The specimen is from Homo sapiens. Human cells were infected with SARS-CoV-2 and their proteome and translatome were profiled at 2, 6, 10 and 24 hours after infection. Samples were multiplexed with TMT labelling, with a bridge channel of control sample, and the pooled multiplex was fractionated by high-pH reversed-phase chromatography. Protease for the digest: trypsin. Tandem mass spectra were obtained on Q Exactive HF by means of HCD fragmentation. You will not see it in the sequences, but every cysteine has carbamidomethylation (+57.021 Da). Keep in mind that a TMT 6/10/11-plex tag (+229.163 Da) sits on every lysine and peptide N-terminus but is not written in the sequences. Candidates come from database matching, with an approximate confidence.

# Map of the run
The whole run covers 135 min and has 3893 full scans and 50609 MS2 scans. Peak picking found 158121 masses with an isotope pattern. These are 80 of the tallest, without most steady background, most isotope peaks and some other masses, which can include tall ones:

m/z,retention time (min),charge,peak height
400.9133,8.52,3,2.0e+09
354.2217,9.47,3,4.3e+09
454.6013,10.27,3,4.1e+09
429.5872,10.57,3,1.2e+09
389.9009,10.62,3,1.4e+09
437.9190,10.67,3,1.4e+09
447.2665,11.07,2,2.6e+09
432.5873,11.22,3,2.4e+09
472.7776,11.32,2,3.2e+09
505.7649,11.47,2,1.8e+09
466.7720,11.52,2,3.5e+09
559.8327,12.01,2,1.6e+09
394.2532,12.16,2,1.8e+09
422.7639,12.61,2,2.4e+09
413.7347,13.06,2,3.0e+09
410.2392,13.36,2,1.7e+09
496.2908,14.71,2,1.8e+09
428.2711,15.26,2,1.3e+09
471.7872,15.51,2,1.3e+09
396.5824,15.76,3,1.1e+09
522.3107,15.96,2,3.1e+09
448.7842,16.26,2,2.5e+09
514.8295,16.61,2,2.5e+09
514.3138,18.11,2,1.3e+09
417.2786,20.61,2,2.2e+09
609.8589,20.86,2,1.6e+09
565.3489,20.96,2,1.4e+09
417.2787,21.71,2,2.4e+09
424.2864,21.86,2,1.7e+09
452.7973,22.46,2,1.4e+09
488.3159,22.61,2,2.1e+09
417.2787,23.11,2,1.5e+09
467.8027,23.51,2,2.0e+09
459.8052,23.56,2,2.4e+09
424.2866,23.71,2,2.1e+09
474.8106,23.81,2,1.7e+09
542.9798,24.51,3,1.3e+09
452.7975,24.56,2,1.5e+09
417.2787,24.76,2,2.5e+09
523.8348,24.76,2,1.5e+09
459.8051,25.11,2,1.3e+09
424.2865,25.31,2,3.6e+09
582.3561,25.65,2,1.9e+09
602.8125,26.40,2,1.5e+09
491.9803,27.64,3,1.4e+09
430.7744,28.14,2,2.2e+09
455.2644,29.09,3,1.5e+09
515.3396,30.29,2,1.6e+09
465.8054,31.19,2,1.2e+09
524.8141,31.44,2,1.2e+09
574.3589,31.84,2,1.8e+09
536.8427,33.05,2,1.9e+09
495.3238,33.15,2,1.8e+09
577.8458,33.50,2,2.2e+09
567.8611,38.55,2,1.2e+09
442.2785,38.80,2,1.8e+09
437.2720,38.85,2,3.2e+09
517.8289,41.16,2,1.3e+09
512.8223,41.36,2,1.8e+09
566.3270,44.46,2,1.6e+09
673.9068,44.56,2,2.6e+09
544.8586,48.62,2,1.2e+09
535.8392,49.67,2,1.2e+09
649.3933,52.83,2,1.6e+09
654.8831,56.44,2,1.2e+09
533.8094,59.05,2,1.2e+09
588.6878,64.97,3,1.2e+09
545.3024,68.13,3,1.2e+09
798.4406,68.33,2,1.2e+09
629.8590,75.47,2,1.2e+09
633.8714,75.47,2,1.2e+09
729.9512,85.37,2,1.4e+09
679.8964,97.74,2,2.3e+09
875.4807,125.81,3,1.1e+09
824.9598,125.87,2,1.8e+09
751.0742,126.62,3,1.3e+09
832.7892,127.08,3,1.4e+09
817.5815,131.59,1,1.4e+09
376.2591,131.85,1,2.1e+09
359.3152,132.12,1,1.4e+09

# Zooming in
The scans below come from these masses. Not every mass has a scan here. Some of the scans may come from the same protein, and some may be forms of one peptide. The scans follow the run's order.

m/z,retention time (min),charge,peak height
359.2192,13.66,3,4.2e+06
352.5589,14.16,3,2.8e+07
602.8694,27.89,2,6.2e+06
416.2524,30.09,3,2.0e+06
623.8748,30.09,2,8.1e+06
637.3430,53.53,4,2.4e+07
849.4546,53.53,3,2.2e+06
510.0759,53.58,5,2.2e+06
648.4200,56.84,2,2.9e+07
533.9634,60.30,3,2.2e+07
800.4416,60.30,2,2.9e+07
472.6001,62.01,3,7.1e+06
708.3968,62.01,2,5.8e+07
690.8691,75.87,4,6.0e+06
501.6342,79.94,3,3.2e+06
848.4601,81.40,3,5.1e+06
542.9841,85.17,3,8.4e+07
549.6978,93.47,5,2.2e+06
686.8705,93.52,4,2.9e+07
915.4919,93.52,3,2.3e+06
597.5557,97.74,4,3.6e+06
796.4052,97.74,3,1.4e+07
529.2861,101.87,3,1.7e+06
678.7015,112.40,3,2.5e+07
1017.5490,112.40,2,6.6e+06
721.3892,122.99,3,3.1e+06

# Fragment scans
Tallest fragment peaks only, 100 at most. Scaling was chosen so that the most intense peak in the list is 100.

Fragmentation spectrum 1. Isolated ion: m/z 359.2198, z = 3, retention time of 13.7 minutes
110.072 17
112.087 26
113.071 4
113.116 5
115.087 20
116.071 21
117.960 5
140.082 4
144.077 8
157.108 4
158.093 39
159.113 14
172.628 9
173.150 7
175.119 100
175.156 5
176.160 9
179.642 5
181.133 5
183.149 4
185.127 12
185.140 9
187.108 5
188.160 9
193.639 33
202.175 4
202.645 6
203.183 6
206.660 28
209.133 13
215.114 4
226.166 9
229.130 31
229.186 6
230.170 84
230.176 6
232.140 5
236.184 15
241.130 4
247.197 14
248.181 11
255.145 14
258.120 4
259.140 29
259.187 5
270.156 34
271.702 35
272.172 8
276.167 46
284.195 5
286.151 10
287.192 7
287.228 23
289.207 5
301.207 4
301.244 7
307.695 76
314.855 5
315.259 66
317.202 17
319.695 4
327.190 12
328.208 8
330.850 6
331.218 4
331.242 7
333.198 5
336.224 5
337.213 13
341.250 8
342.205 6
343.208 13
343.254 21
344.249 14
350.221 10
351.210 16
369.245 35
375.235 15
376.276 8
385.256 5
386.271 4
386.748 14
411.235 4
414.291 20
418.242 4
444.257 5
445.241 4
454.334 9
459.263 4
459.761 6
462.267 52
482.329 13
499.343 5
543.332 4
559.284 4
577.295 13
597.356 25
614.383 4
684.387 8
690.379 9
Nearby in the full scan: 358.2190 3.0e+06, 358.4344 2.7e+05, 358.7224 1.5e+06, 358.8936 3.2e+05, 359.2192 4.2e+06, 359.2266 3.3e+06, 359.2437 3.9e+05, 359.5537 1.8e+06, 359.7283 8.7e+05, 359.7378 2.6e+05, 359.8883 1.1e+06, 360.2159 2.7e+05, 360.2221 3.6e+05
Marked peaks:
mz,ion
112.087,immonium R-NH3
157.108,y1-H2O
158.093,y1-NH3
175.119,y1
193.639,b1++
230.170,whole tag
259.140,y2-NH3
276.167,y2
307.695,b3++
342.205,b4-H2O++
351.210,b4++
375.235,y3
386.271,b1
444.257,y4-H2O
445.241,y4-NH3
462.267,y4
482.329,b2-NH3
559.284,y5-H2O
577.295,y5
597.356,b3-NH3
614.383,b3
684.387,b4-NH3
690.379,y6
Assignment: RLDSVTR
How sure: almost certain
Protein: ATP-binding cassette sub-family C member 2 (ABCC2, Q92887)

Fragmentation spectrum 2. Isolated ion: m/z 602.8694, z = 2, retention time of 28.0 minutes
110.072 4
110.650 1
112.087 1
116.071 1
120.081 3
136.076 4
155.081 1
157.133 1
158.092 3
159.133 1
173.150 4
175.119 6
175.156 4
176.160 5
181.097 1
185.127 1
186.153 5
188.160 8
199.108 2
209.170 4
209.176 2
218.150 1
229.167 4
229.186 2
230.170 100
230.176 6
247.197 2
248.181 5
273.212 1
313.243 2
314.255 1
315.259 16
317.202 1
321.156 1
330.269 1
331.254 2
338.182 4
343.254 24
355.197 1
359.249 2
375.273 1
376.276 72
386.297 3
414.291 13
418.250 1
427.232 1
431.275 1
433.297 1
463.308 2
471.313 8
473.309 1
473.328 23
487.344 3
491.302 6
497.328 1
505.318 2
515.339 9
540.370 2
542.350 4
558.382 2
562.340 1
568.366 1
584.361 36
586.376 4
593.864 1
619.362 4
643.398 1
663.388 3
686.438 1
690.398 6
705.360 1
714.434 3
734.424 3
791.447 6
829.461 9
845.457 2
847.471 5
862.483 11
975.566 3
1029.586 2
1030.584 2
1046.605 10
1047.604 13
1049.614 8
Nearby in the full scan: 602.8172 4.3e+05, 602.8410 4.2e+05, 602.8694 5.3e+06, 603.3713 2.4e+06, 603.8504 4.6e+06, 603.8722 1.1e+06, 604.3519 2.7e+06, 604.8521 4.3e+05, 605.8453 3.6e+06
Marked peaks:
mz,ion
230.170,whole tag
315.259,a1
343.254,b1
359.249,y1-NH3
376.276,y1
386.297,a2
414.291,b2
487.344,a3
491.302,y2
497.328,b3-H2O
515.339,b3
558.382,a4
568.366,b4-H2O
586.376,b4
593.864,prec-H2O++
619.362,y3
686.438,a5
690.398,y4
714.434,b5
791.447,y5
829.461,b6
845.457,y6-NH3
862.483,y6
Assignment: LATAQDK
How sure: almost certain
Protein: Activator of basal transcription 1 (ABT1, Q9ULW3)

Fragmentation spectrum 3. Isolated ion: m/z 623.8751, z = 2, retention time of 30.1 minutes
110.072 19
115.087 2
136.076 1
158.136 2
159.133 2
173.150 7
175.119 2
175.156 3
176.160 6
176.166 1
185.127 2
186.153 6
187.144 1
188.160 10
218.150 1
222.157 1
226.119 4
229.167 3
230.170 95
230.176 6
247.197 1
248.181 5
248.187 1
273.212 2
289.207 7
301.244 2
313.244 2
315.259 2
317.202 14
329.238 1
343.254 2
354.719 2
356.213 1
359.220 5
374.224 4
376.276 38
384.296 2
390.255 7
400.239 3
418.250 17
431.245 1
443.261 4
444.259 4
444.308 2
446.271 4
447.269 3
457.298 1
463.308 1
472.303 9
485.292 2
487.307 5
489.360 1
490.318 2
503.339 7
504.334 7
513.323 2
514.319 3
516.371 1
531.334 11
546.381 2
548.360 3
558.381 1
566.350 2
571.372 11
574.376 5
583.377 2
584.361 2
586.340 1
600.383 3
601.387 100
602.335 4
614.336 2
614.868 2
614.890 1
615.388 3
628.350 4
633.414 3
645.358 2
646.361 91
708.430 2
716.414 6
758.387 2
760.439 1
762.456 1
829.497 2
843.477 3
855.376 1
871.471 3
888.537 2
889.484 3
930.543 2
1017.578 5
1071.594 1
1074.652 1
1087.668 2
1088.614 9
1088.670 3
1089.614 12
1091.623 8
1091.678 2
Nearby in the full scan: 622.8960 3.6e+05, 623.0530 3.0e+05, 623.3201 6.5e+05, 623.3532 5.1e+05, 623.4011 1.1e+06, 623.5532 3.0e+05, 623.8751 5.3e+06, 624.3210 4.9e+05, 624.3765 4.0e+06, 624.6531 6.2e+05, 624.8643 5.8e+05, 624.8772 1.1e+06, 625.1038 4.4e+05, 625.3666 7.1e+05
Marked peaks:
mz,ion
226.119,internal-PQ
230.170,whole tag
289.207,a1
317.202,b1
376.276,y1
390.255,a2
400.239,b2-H2O
418.250,b2
487.307,y2-NH3
503.339,a3
504.334,y2
513.323,b3-H2O
531.334,b3
583.377,y3-H2O
584.361,y3-NH3
601.387,y3
614.868,prec-H2O++
628.350,b4-H2O
646.361,b4
716.414,y4
829.497,y5
843.477,a6
871.471,b6
930.543,y6
Assignment: STLDPQK
How sure: almost certain
Protein: Protein FAM91A1 (FAM91A1, Q658Y4)

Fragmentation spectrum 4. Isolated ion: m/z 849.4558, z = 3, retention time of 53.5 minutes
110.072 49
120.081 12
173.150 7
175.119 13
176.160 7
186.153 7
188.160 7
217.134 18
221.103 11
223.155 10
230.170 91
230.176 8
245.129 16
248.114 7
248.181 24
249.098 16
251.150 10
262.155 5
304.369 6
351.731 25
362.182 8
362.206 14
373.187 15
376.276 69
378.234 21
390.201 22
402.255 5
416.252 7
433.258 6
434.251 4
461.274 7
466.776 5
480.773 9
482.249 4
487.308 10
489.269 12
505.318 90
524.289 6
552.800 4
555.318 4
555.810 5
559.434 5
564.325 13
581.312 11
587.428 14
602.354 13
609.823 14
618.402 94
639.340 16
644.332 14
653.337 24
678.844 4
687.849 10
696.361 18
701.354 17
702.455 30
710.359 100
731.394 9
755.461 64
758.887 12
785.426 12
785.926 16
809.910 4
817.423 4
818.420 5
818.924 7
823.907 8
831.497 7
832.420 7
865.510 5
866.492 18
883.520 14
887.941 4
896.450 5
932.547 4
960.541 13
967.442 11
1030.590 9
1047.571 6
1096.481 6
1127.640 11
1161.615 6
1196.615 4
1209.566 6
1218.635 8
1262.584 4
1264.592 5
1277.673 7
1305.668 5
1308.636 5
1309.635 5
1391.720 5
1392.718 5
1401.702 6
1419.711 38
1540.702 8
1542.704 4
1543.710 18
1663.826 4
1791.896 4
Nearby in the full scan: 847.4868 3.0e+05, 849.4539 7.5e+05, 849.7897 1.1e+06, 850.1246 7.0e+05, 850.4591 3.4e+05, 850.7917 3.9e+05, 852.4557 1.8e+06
Marked peaks:
mz,ion
110.072,immonium H
120.081,immonium F
217.134,internal-PF-CO
223.155,internal-HL-CO
230.170,whole tag
245.129,internal-PF
251.150,internal-HL
351.731,b2++
373.187,internal-PFQ
376.276,y1
378.234,y4++
416.252,b3++
433.258,y5-H2O++
480.773,b4++
487.308,y2-H2O
505.318,y2
524.289,b5++
552.800,b6++
555.318,y7-H2O++
555.810,y7-NH3++
559.434,a1
564.325,y7++
581.312,b7++
587.428,b1
609.823,b8++
618.402,y3
644.332,b9-H2O++
653.337,b9++
701.354,b10-H2O++
702.455,b2
710.359,b10++
755.461,y4
758.887,b11++
823.907,b12-NH3++
831.497,b3
832.420,b12++
865.510,y5-H2O
866.492,y5-NH3
883.520,y5
887.941,b13-NH3++
896.450,b13++
932.547,a4
960.541,b4
1030.590,y6
1047.571,b5
1127.640,y7
1161.615,b7
1218.635,b8
1277.673,a9
1305.668,b9
1391.720,a10
1392.718,a10 isotope
1401.702,b10-H2O
1419.711,b10
1663.826,b12
1791.896,b13
Assignment: KDEESGGGSNPFQHLEK
How sure: almost certain
Protein: Coatomer subunit gamma-1 (COPG1, Q9Y678)
Likely co-fragmented peptide: CVIEGNNCTFVR (2+), giving y1 175.119, b2 489.269, b3 602.354, b4 731.394, y8 967.442, y9 1096.481, y10 1209.566, y11 1308.636

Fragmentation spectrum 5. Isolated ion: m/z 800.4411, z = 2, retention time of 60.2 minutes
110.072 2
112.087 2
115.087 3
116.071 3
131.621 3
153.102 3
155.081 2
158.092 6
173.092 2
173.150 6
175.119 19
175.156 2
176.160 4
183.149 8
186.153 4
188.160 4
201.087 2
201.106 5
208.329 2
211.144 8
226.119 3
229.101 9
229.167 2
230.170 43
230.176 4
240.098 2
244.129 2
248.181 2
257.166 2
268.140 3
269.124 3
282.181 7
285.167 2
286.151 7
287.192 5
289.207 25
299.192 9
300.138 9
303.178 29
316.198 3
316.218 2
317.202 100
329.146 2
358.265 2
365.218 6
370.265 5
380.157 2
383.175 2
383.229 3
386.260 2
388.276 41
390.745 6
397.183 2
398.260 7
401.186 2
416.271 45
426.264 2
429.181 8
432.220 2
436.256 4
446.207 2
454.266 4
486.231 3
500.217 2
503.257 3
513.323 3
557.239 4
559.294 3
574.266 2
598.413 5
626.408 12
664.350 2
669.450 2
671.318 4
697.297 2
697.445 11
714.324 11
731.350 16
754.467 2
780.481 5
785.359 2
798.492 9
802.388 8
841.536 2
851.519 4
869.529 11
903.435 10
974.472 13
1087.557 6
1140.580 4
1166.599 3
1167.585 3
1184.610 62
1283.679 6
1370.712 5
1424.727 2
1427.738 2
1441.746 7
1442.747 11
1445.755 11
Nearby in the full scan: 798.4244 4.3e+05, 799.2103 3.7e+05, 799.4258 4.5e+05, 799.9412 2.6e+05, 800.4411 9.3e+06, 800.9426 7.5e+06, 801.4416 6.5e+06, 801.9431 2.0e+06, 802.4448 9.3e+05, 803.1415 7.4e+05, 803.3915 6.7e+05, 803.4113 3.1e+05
Marked peaks:
mz,ion
112.087,immonium R-NH3
155.081,internal-AT-H2O
158.092,y1-NH3
173.092,internal-AT
175.119,y1
183.149,internal-PL-CO
201.087,internal-AE
201.106,internal-PM-CO
211.144,internal-PL
226.119,internal-ATA-H2O
229.101,internal-PM
230.170,whole tag
244.129,internal-ATA
282.181,internal-PLA
285.167,y2-H2O
286.151,y2-NH3
289.207,a1
300.138,internal-APM
303.178,y2
317.202,b1
329.146,internal-AEQ
383.229,internal-PLAT
388.276,a2
398.260,b2-H2O
401.186,internal-TAPM
416.271,b2
429.181,internal-PMAE
432.220,y3
454.266,internal-PLATA
486.231,y4-NH3
503.257,y4
513.323,b3
557.239,internal-PMAEQ
598.413,a4
626.408,b4
669.450,a5
697.445,b5
714.324,y6-NH3
731.350,y6
780.481,b6-H2O
785.359,y7-NH3
798.492,b6
802.388,y7
841.536,a7
851.519,b7-H2O
869.529,b7
903.435,y8
974.472,y9
1087.557,y10
1166.599,y11-H2O
1167.585,y11-NH3
1184.610,y11
1283.679,y12
Assignment: SVPLATAPMAEQR
How sure: almost certain
Protein: Coatomer subunit gamma-1 (COPG1, Q9Y678)

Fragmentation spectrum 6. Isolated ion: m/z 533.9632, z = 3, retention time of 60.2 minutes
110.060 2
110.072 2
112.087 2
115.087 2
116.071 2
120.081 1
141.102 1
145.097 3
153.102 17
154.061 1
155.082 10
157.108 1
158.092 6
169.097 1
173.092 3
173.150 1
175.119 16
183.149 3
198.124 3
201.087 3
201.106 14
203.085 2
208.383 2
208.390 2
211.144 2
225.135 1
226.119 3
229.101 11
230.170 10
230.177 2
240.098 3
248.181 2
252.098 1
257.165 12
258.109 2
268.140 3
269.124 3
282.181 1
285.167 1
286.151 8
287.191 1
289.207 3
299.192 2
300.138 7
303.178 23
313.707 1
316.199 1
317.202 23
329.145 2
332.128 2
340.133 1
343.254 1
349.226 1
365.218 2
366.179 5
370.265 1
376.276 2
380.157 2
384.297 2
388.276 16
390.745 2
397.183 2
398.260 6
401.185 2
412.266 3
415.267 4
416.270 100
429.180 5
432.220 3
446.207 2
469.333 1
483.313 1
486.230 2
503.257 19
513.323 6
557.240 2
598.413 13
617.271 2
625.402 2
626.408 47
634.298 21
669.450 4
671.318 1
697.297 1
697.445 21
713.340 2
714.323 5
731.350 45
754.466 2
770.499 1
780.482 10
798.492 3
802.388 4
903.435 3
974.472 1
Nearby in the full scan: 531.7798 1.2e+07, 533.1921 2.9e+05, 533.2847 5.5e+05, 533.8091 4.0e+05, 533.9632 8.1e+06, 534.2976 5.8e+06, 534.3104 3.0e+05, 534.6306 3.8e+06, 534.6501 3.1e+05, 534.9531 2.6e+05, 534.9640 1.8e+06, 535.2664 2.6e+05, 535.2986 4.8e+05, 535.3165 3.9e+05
Same neutral mass as scan 5, at another charge and at about the same time. The peaks in common include scan 5's y1, y2, y3, y4, y6, y7, y8 and y9.
Marked peaks:
mz,ion
112.087,immonium R-NH3
141.102,internal-AP-CO
145.097,internal-AT-CO
155.082,internal-AT-H2O
157.108,y1-H2O
158.092,y1-NH3
169.097,internal-AP
173.092,internal-AT
175.119,y1
183.149,internal-PL-CO
201.087,internal-AE
201.106,internal-PM-CO
203.085,internal-MA
211.144,internal-PL
229.101,internal-PM
230.170,whole tag
240.098,internal-EQ-H2O
258.109,internal-EQ
282.181,internal-PLA
285.167,y2-H2O
286.151,y2-NH3
289.207,a1
300.138,internal-APM
303.178,y2
317.202,b1
329.145,internal-AEQ
332.128,internal-MAE
366.179,y6++
388.276,a2
398.260,b2-H2O
401.185,internal-TAPM
416.270,b2
429.180,internal-PMAE
432.220,y3
486.230,y4-NH3
503.257,y4
513.323,b3
557.240,internal-PMAEQ
598.413,a4
617.271,y5-NH3
626.408,b4
634.298,y5
669.450,a5
697.445,b5
713.340,y6-H2O
714.323,y6-NH3
731.350,y6
770.499,a6
780.482,b6-H2O
798.492,b6
802.388,y7
903.435,y8
974.472,y9
Assignment: SVPLATAPMAEQR
How sure: almost certain
Protein: Coatomer subunit gamma-1 (COPG1, Q9Y678)

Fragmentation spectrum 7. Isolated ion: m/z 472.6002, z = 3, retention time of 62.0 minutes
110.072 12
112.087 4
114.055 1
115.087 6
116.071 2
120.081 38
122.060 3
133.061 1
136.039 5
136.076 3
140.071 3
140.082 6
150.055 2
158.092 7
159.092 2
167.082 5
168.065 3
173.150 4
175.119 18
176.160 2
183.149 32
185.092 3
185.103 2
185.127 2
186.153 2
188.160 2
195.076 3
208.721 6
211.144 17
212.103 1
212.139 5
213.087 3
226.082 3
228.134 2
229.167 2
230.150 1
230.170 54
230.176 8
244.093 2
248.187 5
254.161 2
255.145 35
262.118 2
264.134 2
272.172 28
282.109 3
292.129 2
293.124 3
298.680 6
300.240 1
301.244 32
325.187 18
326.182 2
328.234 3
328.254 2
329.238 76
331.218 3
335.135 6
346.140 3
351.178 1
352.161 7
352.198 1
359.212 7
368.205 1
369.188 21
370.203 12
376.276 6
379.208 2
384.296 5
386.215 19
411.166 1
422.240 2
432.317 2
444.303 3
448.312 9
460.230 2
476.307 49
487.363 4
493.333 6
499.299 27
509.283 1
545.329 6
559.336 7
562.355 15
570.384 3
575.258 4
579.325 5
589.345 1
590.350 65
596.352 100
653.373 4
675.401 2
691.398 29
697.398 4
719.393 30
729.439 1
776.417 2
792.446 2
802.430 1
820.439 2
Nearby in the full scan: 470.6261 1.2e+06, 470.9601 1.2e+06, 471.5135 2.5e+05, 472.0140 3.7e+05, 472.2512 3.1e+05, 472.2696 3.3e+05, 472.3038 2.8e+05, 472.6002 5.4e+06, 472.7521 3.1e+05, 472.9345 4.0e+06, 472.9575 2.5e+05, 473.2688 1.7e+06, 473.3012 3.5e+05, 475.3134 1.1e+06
Marked peaks:
mz,ion
112.087,immonium R-NH3
120.081,immonium F
158.092,y1-NH3
175.119,y1
183.149,internal-PI-CO
211.144,internal-PI
212.103,internal-NP
226.082,internal-NE-H2O
228.134,internal-IN
230.170,whole tag
244.093,internal-NE
254.161,y2-H2O
255.145,y2-NH3
262.118,internal-FN
272.172,y2
298.680,y5++
301.244,a1
325.187,internal-PIN
329.238,b1
368.205,y3-H2O
369.188,y3-NH3
386.215,y3
422.240,internal-PINP
448.312,a2
476.307,b2
499.299,y4
562.355,a3
579.325,y5-NH3
590.350,b3
596.352,y5
691.398,a4
697.398,y6
719.393,b4
792.446,a5
802.430,b5-H2O
820.439,b5
Assignment: VFNETPINPR
How sure: almost certain
Protein: Coatomer subunit gamma-1 (COPG1, Q9Y678)

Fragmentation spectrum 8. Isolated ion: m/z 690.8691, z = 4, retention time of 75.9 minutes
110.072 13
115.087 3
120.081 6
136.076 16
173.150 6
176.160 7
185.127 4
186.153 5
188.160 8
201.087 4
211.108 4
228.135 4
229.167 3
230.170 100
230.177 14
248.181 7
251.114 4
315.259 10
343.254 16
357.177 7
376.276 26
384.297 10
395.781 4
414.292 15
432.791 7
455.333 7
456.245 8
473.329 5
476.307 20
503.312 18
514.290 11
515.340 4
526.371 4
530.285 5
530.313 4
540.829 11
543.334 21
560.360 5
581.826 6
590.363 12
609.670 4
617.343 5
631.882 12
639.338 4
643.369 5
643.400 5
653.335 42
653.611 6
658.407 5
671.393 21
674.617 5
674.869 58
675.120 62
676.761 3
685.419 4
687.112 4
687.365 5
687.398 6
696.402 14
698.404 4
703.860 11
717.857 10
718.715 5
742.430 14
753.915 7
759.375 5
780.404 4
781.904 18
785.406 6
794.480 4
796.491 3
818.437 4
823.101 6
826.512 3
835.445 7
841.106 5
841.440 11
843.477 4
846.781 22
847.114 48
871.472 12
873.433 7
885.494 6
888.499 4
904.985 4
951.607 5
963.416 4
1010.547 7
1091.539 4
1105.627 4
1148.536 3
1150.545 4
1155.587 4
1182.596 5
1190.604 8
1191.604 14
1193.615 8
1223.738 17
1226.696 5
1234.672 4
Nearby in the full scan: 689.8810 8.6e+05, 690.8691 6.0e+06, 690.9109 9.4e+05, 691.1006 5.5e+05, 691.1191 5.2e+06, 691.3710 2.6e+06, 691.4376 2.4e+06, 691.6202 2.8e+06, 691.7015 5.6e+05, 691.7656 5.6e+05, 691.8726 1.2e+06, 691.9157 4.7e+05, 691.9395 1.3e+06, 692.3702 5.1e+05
Marked peaks:
mz,ion
136.076,immonium Y
230.170,whole tag
315.259,a1
343.254,b1
376.276,y1
414.292,b2
432.791,y3++
476.307,y4++
514.290,b7++
515.340,a3
540.829,y5++
543.334,b3
590.363,y6++
643.400,a4
653.335,b9++
671.393,b4
674.869,prec-CH4SO++++
675.120,prec-CH4SO++++ isotope
717.857,b10++
742.430,b5
843.477,a6
871.472,b6
951.607,y4
1010.547,b7-NH3
Assignment: LAEQAERYDEM(ox)VESMKK
How sure: almost certain
Protein: 14-3-3 protein epsilon (YWHAE, P62258)

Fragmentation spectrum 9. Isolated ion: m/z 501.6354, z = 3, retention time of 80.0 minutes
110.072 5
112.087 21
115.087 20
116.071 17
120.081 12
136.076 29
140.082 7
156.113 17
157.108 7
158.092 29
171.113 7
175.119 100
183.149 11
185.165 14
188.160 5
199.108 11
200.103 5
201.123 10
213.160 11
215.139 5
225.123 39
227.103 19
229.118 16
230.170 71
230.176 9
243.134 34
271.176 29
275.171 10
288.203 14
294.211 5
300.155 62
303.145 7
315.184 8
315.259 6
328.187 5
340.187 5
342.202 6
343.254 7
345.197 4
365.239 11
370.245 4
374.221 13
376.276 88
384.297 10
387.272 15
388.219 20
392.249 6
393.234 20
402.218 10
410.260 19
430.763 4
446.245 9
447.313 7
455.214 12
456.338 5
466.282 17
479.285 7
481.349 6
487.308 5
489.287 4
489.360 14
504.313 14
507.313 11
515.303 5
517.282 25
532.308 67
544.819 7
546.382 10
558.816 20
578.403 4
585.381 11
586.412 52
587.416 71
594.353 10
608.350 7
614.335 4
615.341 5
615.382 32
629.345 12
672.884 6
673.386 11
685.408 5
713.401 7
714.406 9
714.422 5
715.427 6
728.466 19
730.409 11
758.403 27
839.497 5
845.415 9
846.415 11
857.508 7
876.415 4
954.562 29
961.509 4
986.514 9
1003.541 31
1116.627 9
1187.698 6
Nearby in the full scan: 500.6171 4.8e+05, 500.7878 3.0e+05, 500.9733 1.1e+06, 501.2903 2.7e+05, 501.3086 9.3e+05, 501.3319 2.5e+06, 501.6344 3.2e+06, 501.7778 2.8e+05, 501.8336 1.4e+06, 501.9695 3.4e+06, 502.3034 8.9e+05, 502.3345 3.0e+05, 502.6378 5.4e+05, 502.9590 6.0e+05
Marked peaks:
mz,ion
112.087,immonium R-NH3
136.076,immonium Y
157.108,y1-H2O
158.092,y1-NH3
175.119,y1
230.170,whole tag
271.176,y2-NH3
275.171,b2++
288.203,y2
315.184,b3-NH3++
328.187,internal-DLV
340.187,internal-PEL
342.202,internal-LDL
365.239,a1
370.245,y3-NH3
387.272,y3
388.219,b4++
393.234,b1
455.214,internal-PELD
532.308,b2-NH3
558.816,b7++
608.350,b8++
615.382,y5
728.466,y6
758.403,b4-NH3
839.497,y7-H2O
857.508,y7
954.562,y8
986.514,b6-NH3
1003.541,b6
1116.627,b7
Assignment: YRPELDLVLR
How sure: almost certain
Protein: ATP-binding cassette sub-family C member 2 (ABCC2, Q92887)

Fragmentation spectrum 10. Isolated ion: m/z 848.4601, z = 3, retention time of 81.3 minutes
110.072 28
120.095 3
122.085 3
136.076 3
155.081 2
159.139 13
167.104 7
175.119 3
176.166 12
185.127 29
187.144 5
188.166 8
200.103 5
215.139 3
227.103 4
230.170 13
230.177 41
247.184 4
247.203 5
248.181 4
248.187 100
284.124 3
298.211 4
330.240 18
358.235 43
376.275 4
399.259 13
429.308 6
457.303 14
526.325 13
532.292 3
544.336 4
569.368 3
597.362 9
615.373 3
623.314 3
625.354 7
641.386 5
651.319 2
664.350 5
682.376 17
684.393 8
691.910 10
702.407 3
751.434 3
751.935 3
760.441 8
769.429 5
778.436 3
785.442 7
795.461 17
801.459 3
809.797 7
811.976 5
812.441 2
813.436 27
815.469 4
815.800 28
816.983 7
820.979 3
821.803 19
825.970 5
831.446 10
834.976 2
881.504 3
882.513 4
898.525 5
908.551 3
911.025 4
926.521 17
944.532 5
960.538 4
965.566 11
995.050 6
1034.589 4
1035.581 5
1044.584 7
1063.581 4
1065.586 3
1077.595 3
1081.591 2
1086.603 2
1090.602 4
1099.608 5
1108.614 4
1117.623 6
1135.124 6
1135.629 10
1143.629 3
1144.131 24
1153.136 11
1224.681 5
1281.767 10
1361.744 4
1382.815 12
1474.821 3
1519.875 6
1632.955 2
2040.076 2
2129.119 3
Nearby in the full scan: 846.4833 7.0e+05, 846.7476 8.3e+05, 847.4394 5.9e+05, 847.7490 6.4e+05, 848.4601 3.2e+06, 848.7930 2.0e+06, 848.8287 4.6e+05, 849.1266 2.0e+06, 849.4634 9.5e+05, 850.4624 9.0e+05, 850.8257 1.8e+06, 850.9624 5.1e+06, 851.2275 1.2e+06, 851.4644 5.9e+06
Marked peaks: no ion series assigned
Assignment: unknown

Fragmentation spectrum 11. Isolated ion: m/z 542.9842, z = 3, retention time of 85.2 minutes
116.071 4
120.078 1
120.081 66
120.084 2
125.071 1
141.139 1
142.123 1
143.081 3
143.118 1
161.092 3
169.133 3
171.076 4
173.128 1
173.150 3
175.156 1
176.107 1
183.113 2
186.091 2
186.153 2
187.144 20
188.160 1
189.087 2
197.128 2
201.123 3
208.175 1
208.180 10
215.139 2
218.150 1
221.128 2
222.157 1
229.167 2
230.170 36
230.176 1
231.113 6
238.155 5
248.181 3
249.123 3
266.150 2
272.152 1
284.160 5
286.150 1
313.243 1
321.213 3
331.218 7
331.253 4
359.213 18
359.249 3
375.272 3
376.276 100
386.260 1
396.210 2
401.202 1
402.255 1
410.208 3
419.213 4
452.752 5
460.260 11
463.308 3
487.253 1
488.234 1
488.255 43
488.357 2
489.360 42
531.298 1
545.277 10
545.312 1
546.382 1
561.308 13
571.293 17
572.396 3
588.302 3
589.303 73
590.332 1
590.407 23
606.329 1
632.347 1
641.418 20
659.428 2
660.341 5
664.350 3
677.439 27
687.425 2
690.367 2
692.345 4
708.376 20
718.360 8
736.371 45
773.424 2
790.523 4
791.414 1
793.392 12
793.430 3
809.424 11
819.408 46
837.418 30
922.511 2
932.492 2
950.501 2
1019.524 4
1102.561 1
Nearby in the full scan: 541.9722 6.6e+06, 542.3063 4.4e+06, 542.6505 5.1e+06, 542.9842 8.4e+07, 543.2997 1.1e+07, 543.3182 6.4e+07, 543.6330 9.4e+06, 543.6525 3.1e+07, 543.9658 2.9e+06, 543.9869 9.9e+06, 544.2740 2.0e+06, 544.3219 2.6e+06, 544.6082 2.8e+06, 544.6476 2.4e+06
Marked peaks:
mz,ion
120.081,immonium F
161.092,internal-ST-CO
171.076,internal-ST-H2O
173.128,internal-LS-CO
183.113,internal-LS-H2O
187.144,internal-TL-CO
189.087,internal-ST
197.128,internal-TL-H2O
201.123,internal-LS
215.139,internal-TL
221.128,internal-TF-CO
230.170,whole tag
231.113,internal-TF-H2O
249.123,internal-TF
331.218,a1
359.213,b1
359.249,y1-NH3
376.276,y1
460.260,a2
488.255,b2
489.360,y2
561.308,a3
571.293,b3-H2O
572.396,y3-H2O
589.303,b3
590.407,y3
659.428,y4-H2O
677.439,y4
708.376,a4
718.360,b4-H2O
736.371,b4
790.523,y5
809.424,a5
819.408,b5-H2O
837.418,b5
922.511,a6
932.492,b6-H2O
950.501,b6
1019.524,b7-H2O
Assignment: EETFTLSTIK
How sure: almost certain
Protein: Coatomer subunit gamma-1 (COPG1, Q9Y678)

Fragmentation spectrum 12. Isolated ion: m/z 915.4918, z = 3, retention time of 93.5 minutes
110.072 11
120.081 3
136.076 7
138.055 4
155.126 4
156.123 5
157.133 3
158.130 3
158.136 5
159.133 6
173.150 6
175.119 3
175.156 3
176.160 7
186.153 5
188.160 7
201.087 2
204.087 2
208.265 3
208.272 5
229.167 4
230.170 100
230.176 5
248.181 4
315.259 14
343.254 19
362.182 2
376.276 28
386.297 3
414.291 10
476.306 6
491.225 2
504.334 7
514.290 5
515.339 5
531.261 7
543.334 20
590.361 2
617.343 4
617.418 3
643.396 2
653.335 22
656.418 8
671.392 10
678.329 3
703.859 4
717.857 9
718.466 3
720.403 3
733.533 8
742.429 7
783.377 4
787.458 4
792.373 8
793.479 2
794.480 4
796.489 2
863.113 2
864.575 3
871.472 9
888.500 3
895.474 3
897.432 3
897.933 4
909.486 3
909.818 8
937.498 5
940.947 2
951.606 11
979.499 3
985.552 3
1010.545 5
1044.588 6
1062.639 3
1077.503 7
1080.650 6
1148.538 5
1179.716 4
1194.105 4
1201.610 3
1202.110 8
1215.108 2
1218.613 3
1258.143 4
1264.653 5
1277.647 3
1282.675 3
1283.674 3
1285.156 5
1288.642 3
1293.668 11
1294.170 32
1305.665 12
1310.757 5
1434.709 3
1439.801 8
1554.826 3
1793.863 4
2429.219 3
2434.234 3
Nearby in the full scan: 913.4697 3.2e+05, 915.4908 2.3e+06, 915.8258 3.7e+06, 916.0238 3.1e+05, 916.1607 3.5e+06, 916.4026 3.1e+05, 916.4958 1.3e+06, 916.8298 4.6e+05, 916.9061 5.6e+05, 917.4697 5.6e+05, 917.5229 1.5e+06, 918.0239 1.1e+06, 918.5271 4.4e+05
Compared with scan 8, the neutral mass is about 15.99 Da lighter. Shared peaks include scan 8's b6, b7++, b9++, b10++, y1, y4, y4++ and y6++.
Marked peaks:
mz,ion
136.076,immonium Y
201.087,internal-AE
230.170,whole tag
315.259,a1
343.254,b1
376.276,y1
386.297,a2
414.291,b2
476.306,y4++
514.290,b7++
515.339,a3
543.334,b3
590.361,y6++
643.396,a4
653.335,b9++
671.392,b4
717.857,b10++
720.403,y8++
733.533,y2
742.429,b5
783.377,b11++
864.575,y3
871.472,b6
897.432,b13++
897.933,b13++ isotope
909.486,prec-H2O+++
909.818,prec-NH3+++
937.498,y11++
940.947,b14++
951.606,y4
1010.545,b7-NH3
1062.639,y5-H2O
1080.650,y5
1179.716,y6
1201.610,y16++
1202.110,y16++ isotope
1288.642,b9-NH3
1305.665,b9
1310.757,y7
1434.709,b10
1439.801,y8
1554.826,y9
1793.863,b13
Assignment: LAEQAERYDEMVESMKK
How sure: almost certain
Protein: 14-3-3 protein epsilon (YWHAE, P62258)

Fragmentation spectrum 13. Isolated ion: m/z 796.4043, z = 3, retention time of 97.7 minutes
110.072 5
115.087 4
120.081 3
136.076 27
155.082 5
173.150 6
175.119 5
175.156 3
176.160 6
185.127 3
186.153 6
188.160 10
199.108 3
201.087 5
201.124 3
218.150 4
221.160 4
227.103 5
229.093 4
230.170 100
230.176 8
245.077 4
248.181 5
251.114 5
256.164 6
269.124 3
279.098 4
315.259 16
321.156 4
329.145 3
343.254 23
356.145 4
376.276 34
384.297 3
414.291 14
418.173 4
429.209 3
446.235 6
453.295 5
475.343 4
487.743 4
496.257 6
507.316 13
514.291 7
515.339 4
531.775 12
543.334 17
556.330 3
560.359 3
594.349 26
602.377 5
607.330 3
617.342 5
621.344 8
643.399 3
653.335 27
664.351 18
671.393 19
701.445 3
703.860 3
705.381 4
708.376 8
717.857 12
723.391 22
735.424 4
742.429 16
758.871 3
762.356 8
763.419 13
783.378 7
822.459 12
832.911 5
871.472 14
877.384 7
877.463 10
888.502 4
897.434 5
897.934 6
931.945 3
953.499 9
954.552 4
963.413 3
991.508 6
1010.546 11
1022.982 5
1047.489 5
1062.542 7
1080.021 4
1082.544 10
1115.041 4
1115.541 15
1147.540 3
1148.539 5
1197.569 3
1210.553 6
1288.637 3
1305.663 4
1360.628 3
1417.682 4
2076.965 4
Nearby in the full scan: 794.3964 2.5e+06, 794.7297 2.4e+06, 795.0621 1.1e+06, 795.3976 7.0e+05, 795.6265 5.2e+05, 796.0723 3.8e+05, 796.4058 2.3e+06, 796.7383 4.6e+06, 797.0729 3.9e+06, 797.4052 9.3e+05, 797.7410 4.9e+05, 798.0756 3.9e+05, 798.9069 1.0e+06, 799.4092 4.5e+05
Compared with scan 12, the neutral mass is about 357.26 Da lighter. Recurring here: that scan's b6, b7++, b9, b9++, b10++, b11++, b13++ and y1. Shifted by that mass: scan 12's y3 to 507.316 (y2 here), y4 to 594.349 (y3 here), y5 to 723.391 (y4 here), y6 to 822.459 (y5 here), y7 to 953.499 (y6 here).
Marked peaks:
mz,ion
136.076,immonium Y
201.087,internal-AE
230.170,whole tag
245.077,internal-DE
279.098,internal-YD
315.259,a1
329.145,internal-AEQ
343.254,b1
376.276,y1
414.291,b2
507.316,y2
514.291,b7++
515.339,a3
543.334,b3
594.349,y3
643.399,a4
653.335,b9++
671.393,b4
705.381,y4-H2O
717.857,b10++
723.391,y4
742.429,b5
758.871,y10++
783.378,b11++
822.459,y5
832.911,b12++
871.472,b6
897.434,b13++
897.934,b13++ isotope
931.945,b14-H2O++
953.499,y6
1010.546,b7-NH3
1022.982,y15++
1082.544,y7
1197.569,y8
1288.637,b9-NH3
1305.663,b9
1360.628,y9
1417.682,b10-NH3
Assignment: LAEQAERYDEMVESMK
How sure: almost certain
Protein: 14-3-3 protein epsilon (YWHAE, P62258)

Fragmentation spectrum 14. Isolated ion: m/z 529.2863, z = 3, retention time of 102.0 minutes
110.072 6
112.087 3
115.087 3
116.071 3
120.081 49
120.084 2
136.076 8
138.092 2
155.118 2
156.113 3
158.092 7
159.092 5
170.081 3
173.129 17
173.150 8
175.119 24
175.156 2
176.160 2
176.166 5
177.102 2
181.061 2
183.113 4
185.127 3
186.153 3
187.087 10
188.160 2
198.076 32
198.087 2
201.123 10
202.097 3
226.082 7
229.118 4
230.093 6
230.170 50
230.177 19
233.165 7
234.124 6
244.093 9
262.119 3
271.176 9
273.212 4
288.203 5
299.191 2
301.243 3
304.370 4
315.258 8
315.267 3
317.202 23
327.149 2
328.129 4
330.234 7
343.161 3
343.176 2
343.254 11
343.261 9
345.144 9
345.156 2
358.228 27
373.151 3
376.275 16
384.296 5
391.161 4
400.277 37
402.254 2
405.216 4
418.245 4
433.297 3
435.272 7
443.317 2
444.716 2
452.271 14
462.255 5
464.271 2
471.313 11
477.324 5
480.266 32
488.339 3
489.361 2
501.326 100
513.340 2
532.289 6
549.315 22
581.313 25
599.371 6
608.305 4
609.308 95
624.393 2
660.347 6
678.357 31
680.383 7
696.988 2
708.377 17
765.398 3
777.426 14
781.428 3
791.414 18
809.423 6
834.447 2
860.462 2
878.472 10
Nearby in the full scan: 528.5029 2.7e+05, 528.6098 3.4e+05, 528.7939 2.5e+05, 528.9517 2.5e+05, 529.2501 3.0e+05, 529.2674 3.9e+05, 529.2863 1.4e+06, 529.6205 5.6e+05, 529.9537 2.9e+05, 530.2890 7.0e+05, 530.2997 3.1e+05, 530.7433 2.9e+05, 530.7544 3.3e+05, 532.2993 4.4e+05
Marked peaks:
mz,ion
112.087,immonium R-NH3
120.081,immonium F
136.076,immonium Y
158.092,y1-NH3
173.129,internal-VT-CO
175.119,y1
183.113,internal-VT-H2O
201.123,internal-VT
226.082,internal-EN-H2O
229.118,internal-EV
230.170,whole tag
234.124,internal-NF-CO
244.093,internal-EN
262.119,internal-NF
271.176,y2-NH3
288.203,y2
317.202,b1
343.161,internal-VEN
373.151,internal-ENF-H2O
391.161,internal-ENF
418.245,y3-NH3
435.272,y3
452.271,a2
462.255,b2-H2O
480.266,b2
532.289,y4-NH3
549.315,y4
581.313,a3
609.308,b3
660.347,y5-H2O
678.357,y5
680.383,a4
708.377,b4
777.426,y6
781.428,a5
791.414,b5-H2O
809.423,b5
860.462,y7-H2O
878.472,y7
Assignment: SYEVTVENFLR
How sure: almost certain
Protein: GPI-anchor transamidase (PIGK, Q92643)

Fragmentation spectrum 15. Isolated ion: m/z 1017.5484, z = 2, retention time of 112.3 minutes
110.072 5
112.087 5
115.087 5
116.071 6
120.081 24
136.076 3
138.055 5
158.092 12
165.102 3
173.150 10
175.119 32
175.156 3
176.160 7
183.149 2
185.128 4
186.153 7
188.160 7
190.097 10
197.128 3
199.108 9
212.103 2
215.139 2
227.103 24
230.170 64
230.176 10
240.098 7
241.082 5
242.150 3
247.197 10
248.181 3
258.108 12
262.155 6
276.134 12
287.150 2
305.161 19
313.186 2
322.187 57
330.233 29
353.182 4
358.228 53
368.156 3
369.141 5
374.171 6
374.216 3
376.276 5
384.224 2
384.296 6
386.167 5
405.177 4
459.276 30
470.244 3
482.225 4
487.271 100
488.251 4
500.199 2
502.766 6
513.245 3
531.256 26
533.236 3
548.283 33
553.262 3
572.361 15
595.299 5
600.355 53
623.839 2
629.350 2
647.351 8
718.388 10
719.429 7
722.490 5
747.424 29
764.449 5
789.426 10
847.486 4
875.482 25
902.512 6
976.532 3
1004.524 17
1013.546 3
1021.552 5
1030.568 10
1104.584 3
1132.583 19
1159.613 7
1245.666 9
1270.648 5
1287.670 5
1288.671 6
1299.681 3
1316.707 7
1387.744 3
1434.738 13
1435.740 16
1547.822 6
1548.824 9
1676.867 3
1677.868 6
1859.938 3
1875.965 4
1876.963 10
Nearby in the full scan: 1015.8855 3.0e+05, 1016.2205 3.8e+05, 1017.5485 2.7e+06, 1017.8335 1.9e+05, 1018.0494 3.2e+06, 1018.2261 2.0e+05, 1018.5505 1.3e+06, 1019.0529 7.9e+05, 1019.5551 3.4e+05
Marked peaks:
mz,ion
112.087,immonium R-NH3
120.081,immonium F
158.092,y1-NH3
175.119,y1
185.128,internal-LA
197.128,internal-VP
199.108,internal-PE-CO
227.103,internal-PE
230.170,whole tag
240.098,internal-QE-H2O
242.150,internal-QL
258.108,internal-QE
276.134,internal-FQ
305.161,y2-NH3
313.186,internal-QLA
322.187,y2
330.233,a1
358.228,b1
368.156,internal-QEQ-H2O
374.171,internal-PEF
384.224,internal-QLAA
386.167,internal-QEQ
405.177,internal-FQE
459.276,a2
470.244,b2-NH3
487.271,b2
531.256,y4-NH3
533.236,internal-FQEQ
548.283,y4
572.361,a3
600.355,b3
647.351,y5
718.388,y6
719.429,a4
747.424,b4
789.426,y7
847.486,a5
875.482,b5
902.512,y8
976.532,a6
1004.524,b6
1013.546,y9-NH3
1030.568,y9
1104.584,a7
1132.583,b7
1159.613,y10
1245.666,b8
1270.648,y11-NH3
1287.670,y11
1288.671,y11 isotope
1299.681,b9-NH3
1316.707,b9
1387.744,b10
1434.738,y12
1435.740,y12 isotope
1547.822,y13
1548.824,y13 isotope
1676.867,y14
Assignment: QEIFQEQLAAVPEFR
How sure: almost certain
Protein: Coatomer subunit gamma-1 (COPG1, Q9Y678)

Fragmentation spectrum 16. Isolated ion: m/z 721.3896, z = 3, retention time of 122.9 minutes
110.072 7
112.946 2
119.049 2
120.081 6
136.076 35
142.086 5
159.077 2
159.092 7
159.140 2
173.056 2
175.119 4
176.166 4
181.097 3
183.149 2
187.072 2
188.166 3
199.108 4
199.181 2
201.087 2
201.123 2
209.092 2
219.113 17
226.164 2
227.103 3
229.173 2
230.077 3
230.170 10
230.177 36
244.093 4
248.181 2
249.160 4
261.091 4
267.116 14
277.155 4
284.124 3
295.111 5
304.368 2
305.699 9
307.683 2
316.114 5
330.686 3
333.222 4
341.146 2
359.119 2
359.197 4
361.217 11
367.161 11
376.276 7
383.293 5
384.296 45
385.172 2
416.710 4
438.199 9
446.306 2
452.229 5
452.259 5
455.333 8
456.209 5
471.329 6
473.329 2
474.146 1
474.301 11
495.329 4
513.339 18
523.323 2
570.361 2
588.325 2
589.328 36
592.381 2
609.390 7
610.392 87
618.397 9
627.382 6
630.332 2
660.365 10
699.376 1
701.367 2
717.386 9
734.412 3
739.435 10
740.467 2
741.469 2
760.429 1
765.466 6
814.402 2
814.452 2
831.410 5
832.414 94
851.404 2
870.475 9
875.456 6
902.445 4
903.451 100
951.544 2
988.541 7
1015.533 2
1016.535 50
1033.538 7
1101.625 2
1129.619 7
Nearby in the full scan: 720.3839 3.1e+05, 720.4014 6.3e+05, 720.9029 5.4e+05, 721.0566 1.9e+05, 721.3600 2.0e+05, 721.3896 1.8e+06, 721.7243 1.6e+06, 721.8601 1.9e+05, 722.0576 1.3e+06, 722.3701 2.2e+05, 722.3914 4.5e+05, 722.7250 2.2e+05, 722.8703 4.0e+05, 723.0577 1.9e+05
Marked peaks: no ion series assigned
Assignment: no peptide assigned

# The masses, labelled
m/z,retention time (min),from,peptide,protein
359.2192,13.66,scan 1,RLDSVTR,ABCC2
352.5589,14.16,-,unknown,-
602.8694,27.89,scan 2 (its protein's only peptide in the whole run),LATAQDK,ABT1 (rests on one peptide)
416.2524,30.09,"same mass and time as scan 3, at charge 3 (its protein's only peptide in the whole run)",STLDPQK,FAM91A1 (rests on one peptide)
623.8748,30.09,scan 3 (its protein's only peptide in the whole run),STLDPQK,FAM91A1 (rests on one peptide)
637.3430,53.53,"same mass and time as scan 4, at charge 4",KDEESGGGSNPFQHLEK,COPG1
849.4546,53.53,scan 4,KDEESGGGSNPFQHLEK,COPG1
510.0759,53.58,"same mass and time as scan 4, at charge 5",KDEESGGGSNPFQHLEK,COPG1
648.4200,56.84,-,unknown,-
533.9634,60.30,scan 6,SVPLATAPMAEQR,COPG1
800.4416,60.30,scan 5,SVPLATAPMAEQR,COPG1
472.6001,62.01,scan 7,VFNETPINPR,COPG1
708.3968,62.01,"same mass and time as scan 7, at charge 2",VFNETPINPR,COPG1
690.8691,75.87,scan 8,LAEQAERYDEM(ox)VESMKK,YWHAE
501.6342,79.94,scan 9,YRPELDLVLR,ABCC2
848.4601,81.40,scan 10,unknown,-
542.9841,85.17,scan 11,EETFTLSTIK,COPG1
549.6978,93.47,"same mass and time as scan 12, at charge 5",LAEQAERYDEMVESMKK,YWHAE
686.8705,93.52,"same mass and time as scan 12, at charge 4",LAEQAERYDEMVESMKK,YWHAE
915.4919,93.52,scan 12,LAEQAERYDEMVESMKK,YWHAE
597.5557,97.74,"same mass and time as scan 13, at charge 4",LAEQAERYDEMVESMK,YWHAE
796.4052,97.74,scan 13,LAEQAERYDEMVESMK,YWHAE
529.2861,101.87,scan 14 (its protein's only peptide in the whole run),SYEVTVENFLR,PIGK (rests on one peptide)
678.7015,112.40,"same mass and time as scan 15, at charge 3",QEIFQEQLAAVPEFR,COPG1
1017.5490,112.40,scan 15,QEIFQEQLAAVPEFR,COPG1
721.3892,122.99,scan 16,unknown,-

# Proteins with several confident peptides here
- Scans 1 and 9: 2 peptides of ATP-binding cassette sub-family C member 2 (ABCC2, Q92887). These scans cover residues 1150-1156 and 1309-1318 of its 1545 residues.
- Scans 4, 5, 6, 7, 11 and 15: 5 peptides of Coatomer subunit gamma-1 (COPG1, Q9Y678). These scans cover residues 8-24, 33-42, 578-590, 610-624 and 786-795 of its 874 residues.
- Scans 8, 12 and 13: 2 peptides of 14-3-3 protein epsilon (YWHAE, P62258). These scans cover residues 13-29 of its 255 residues.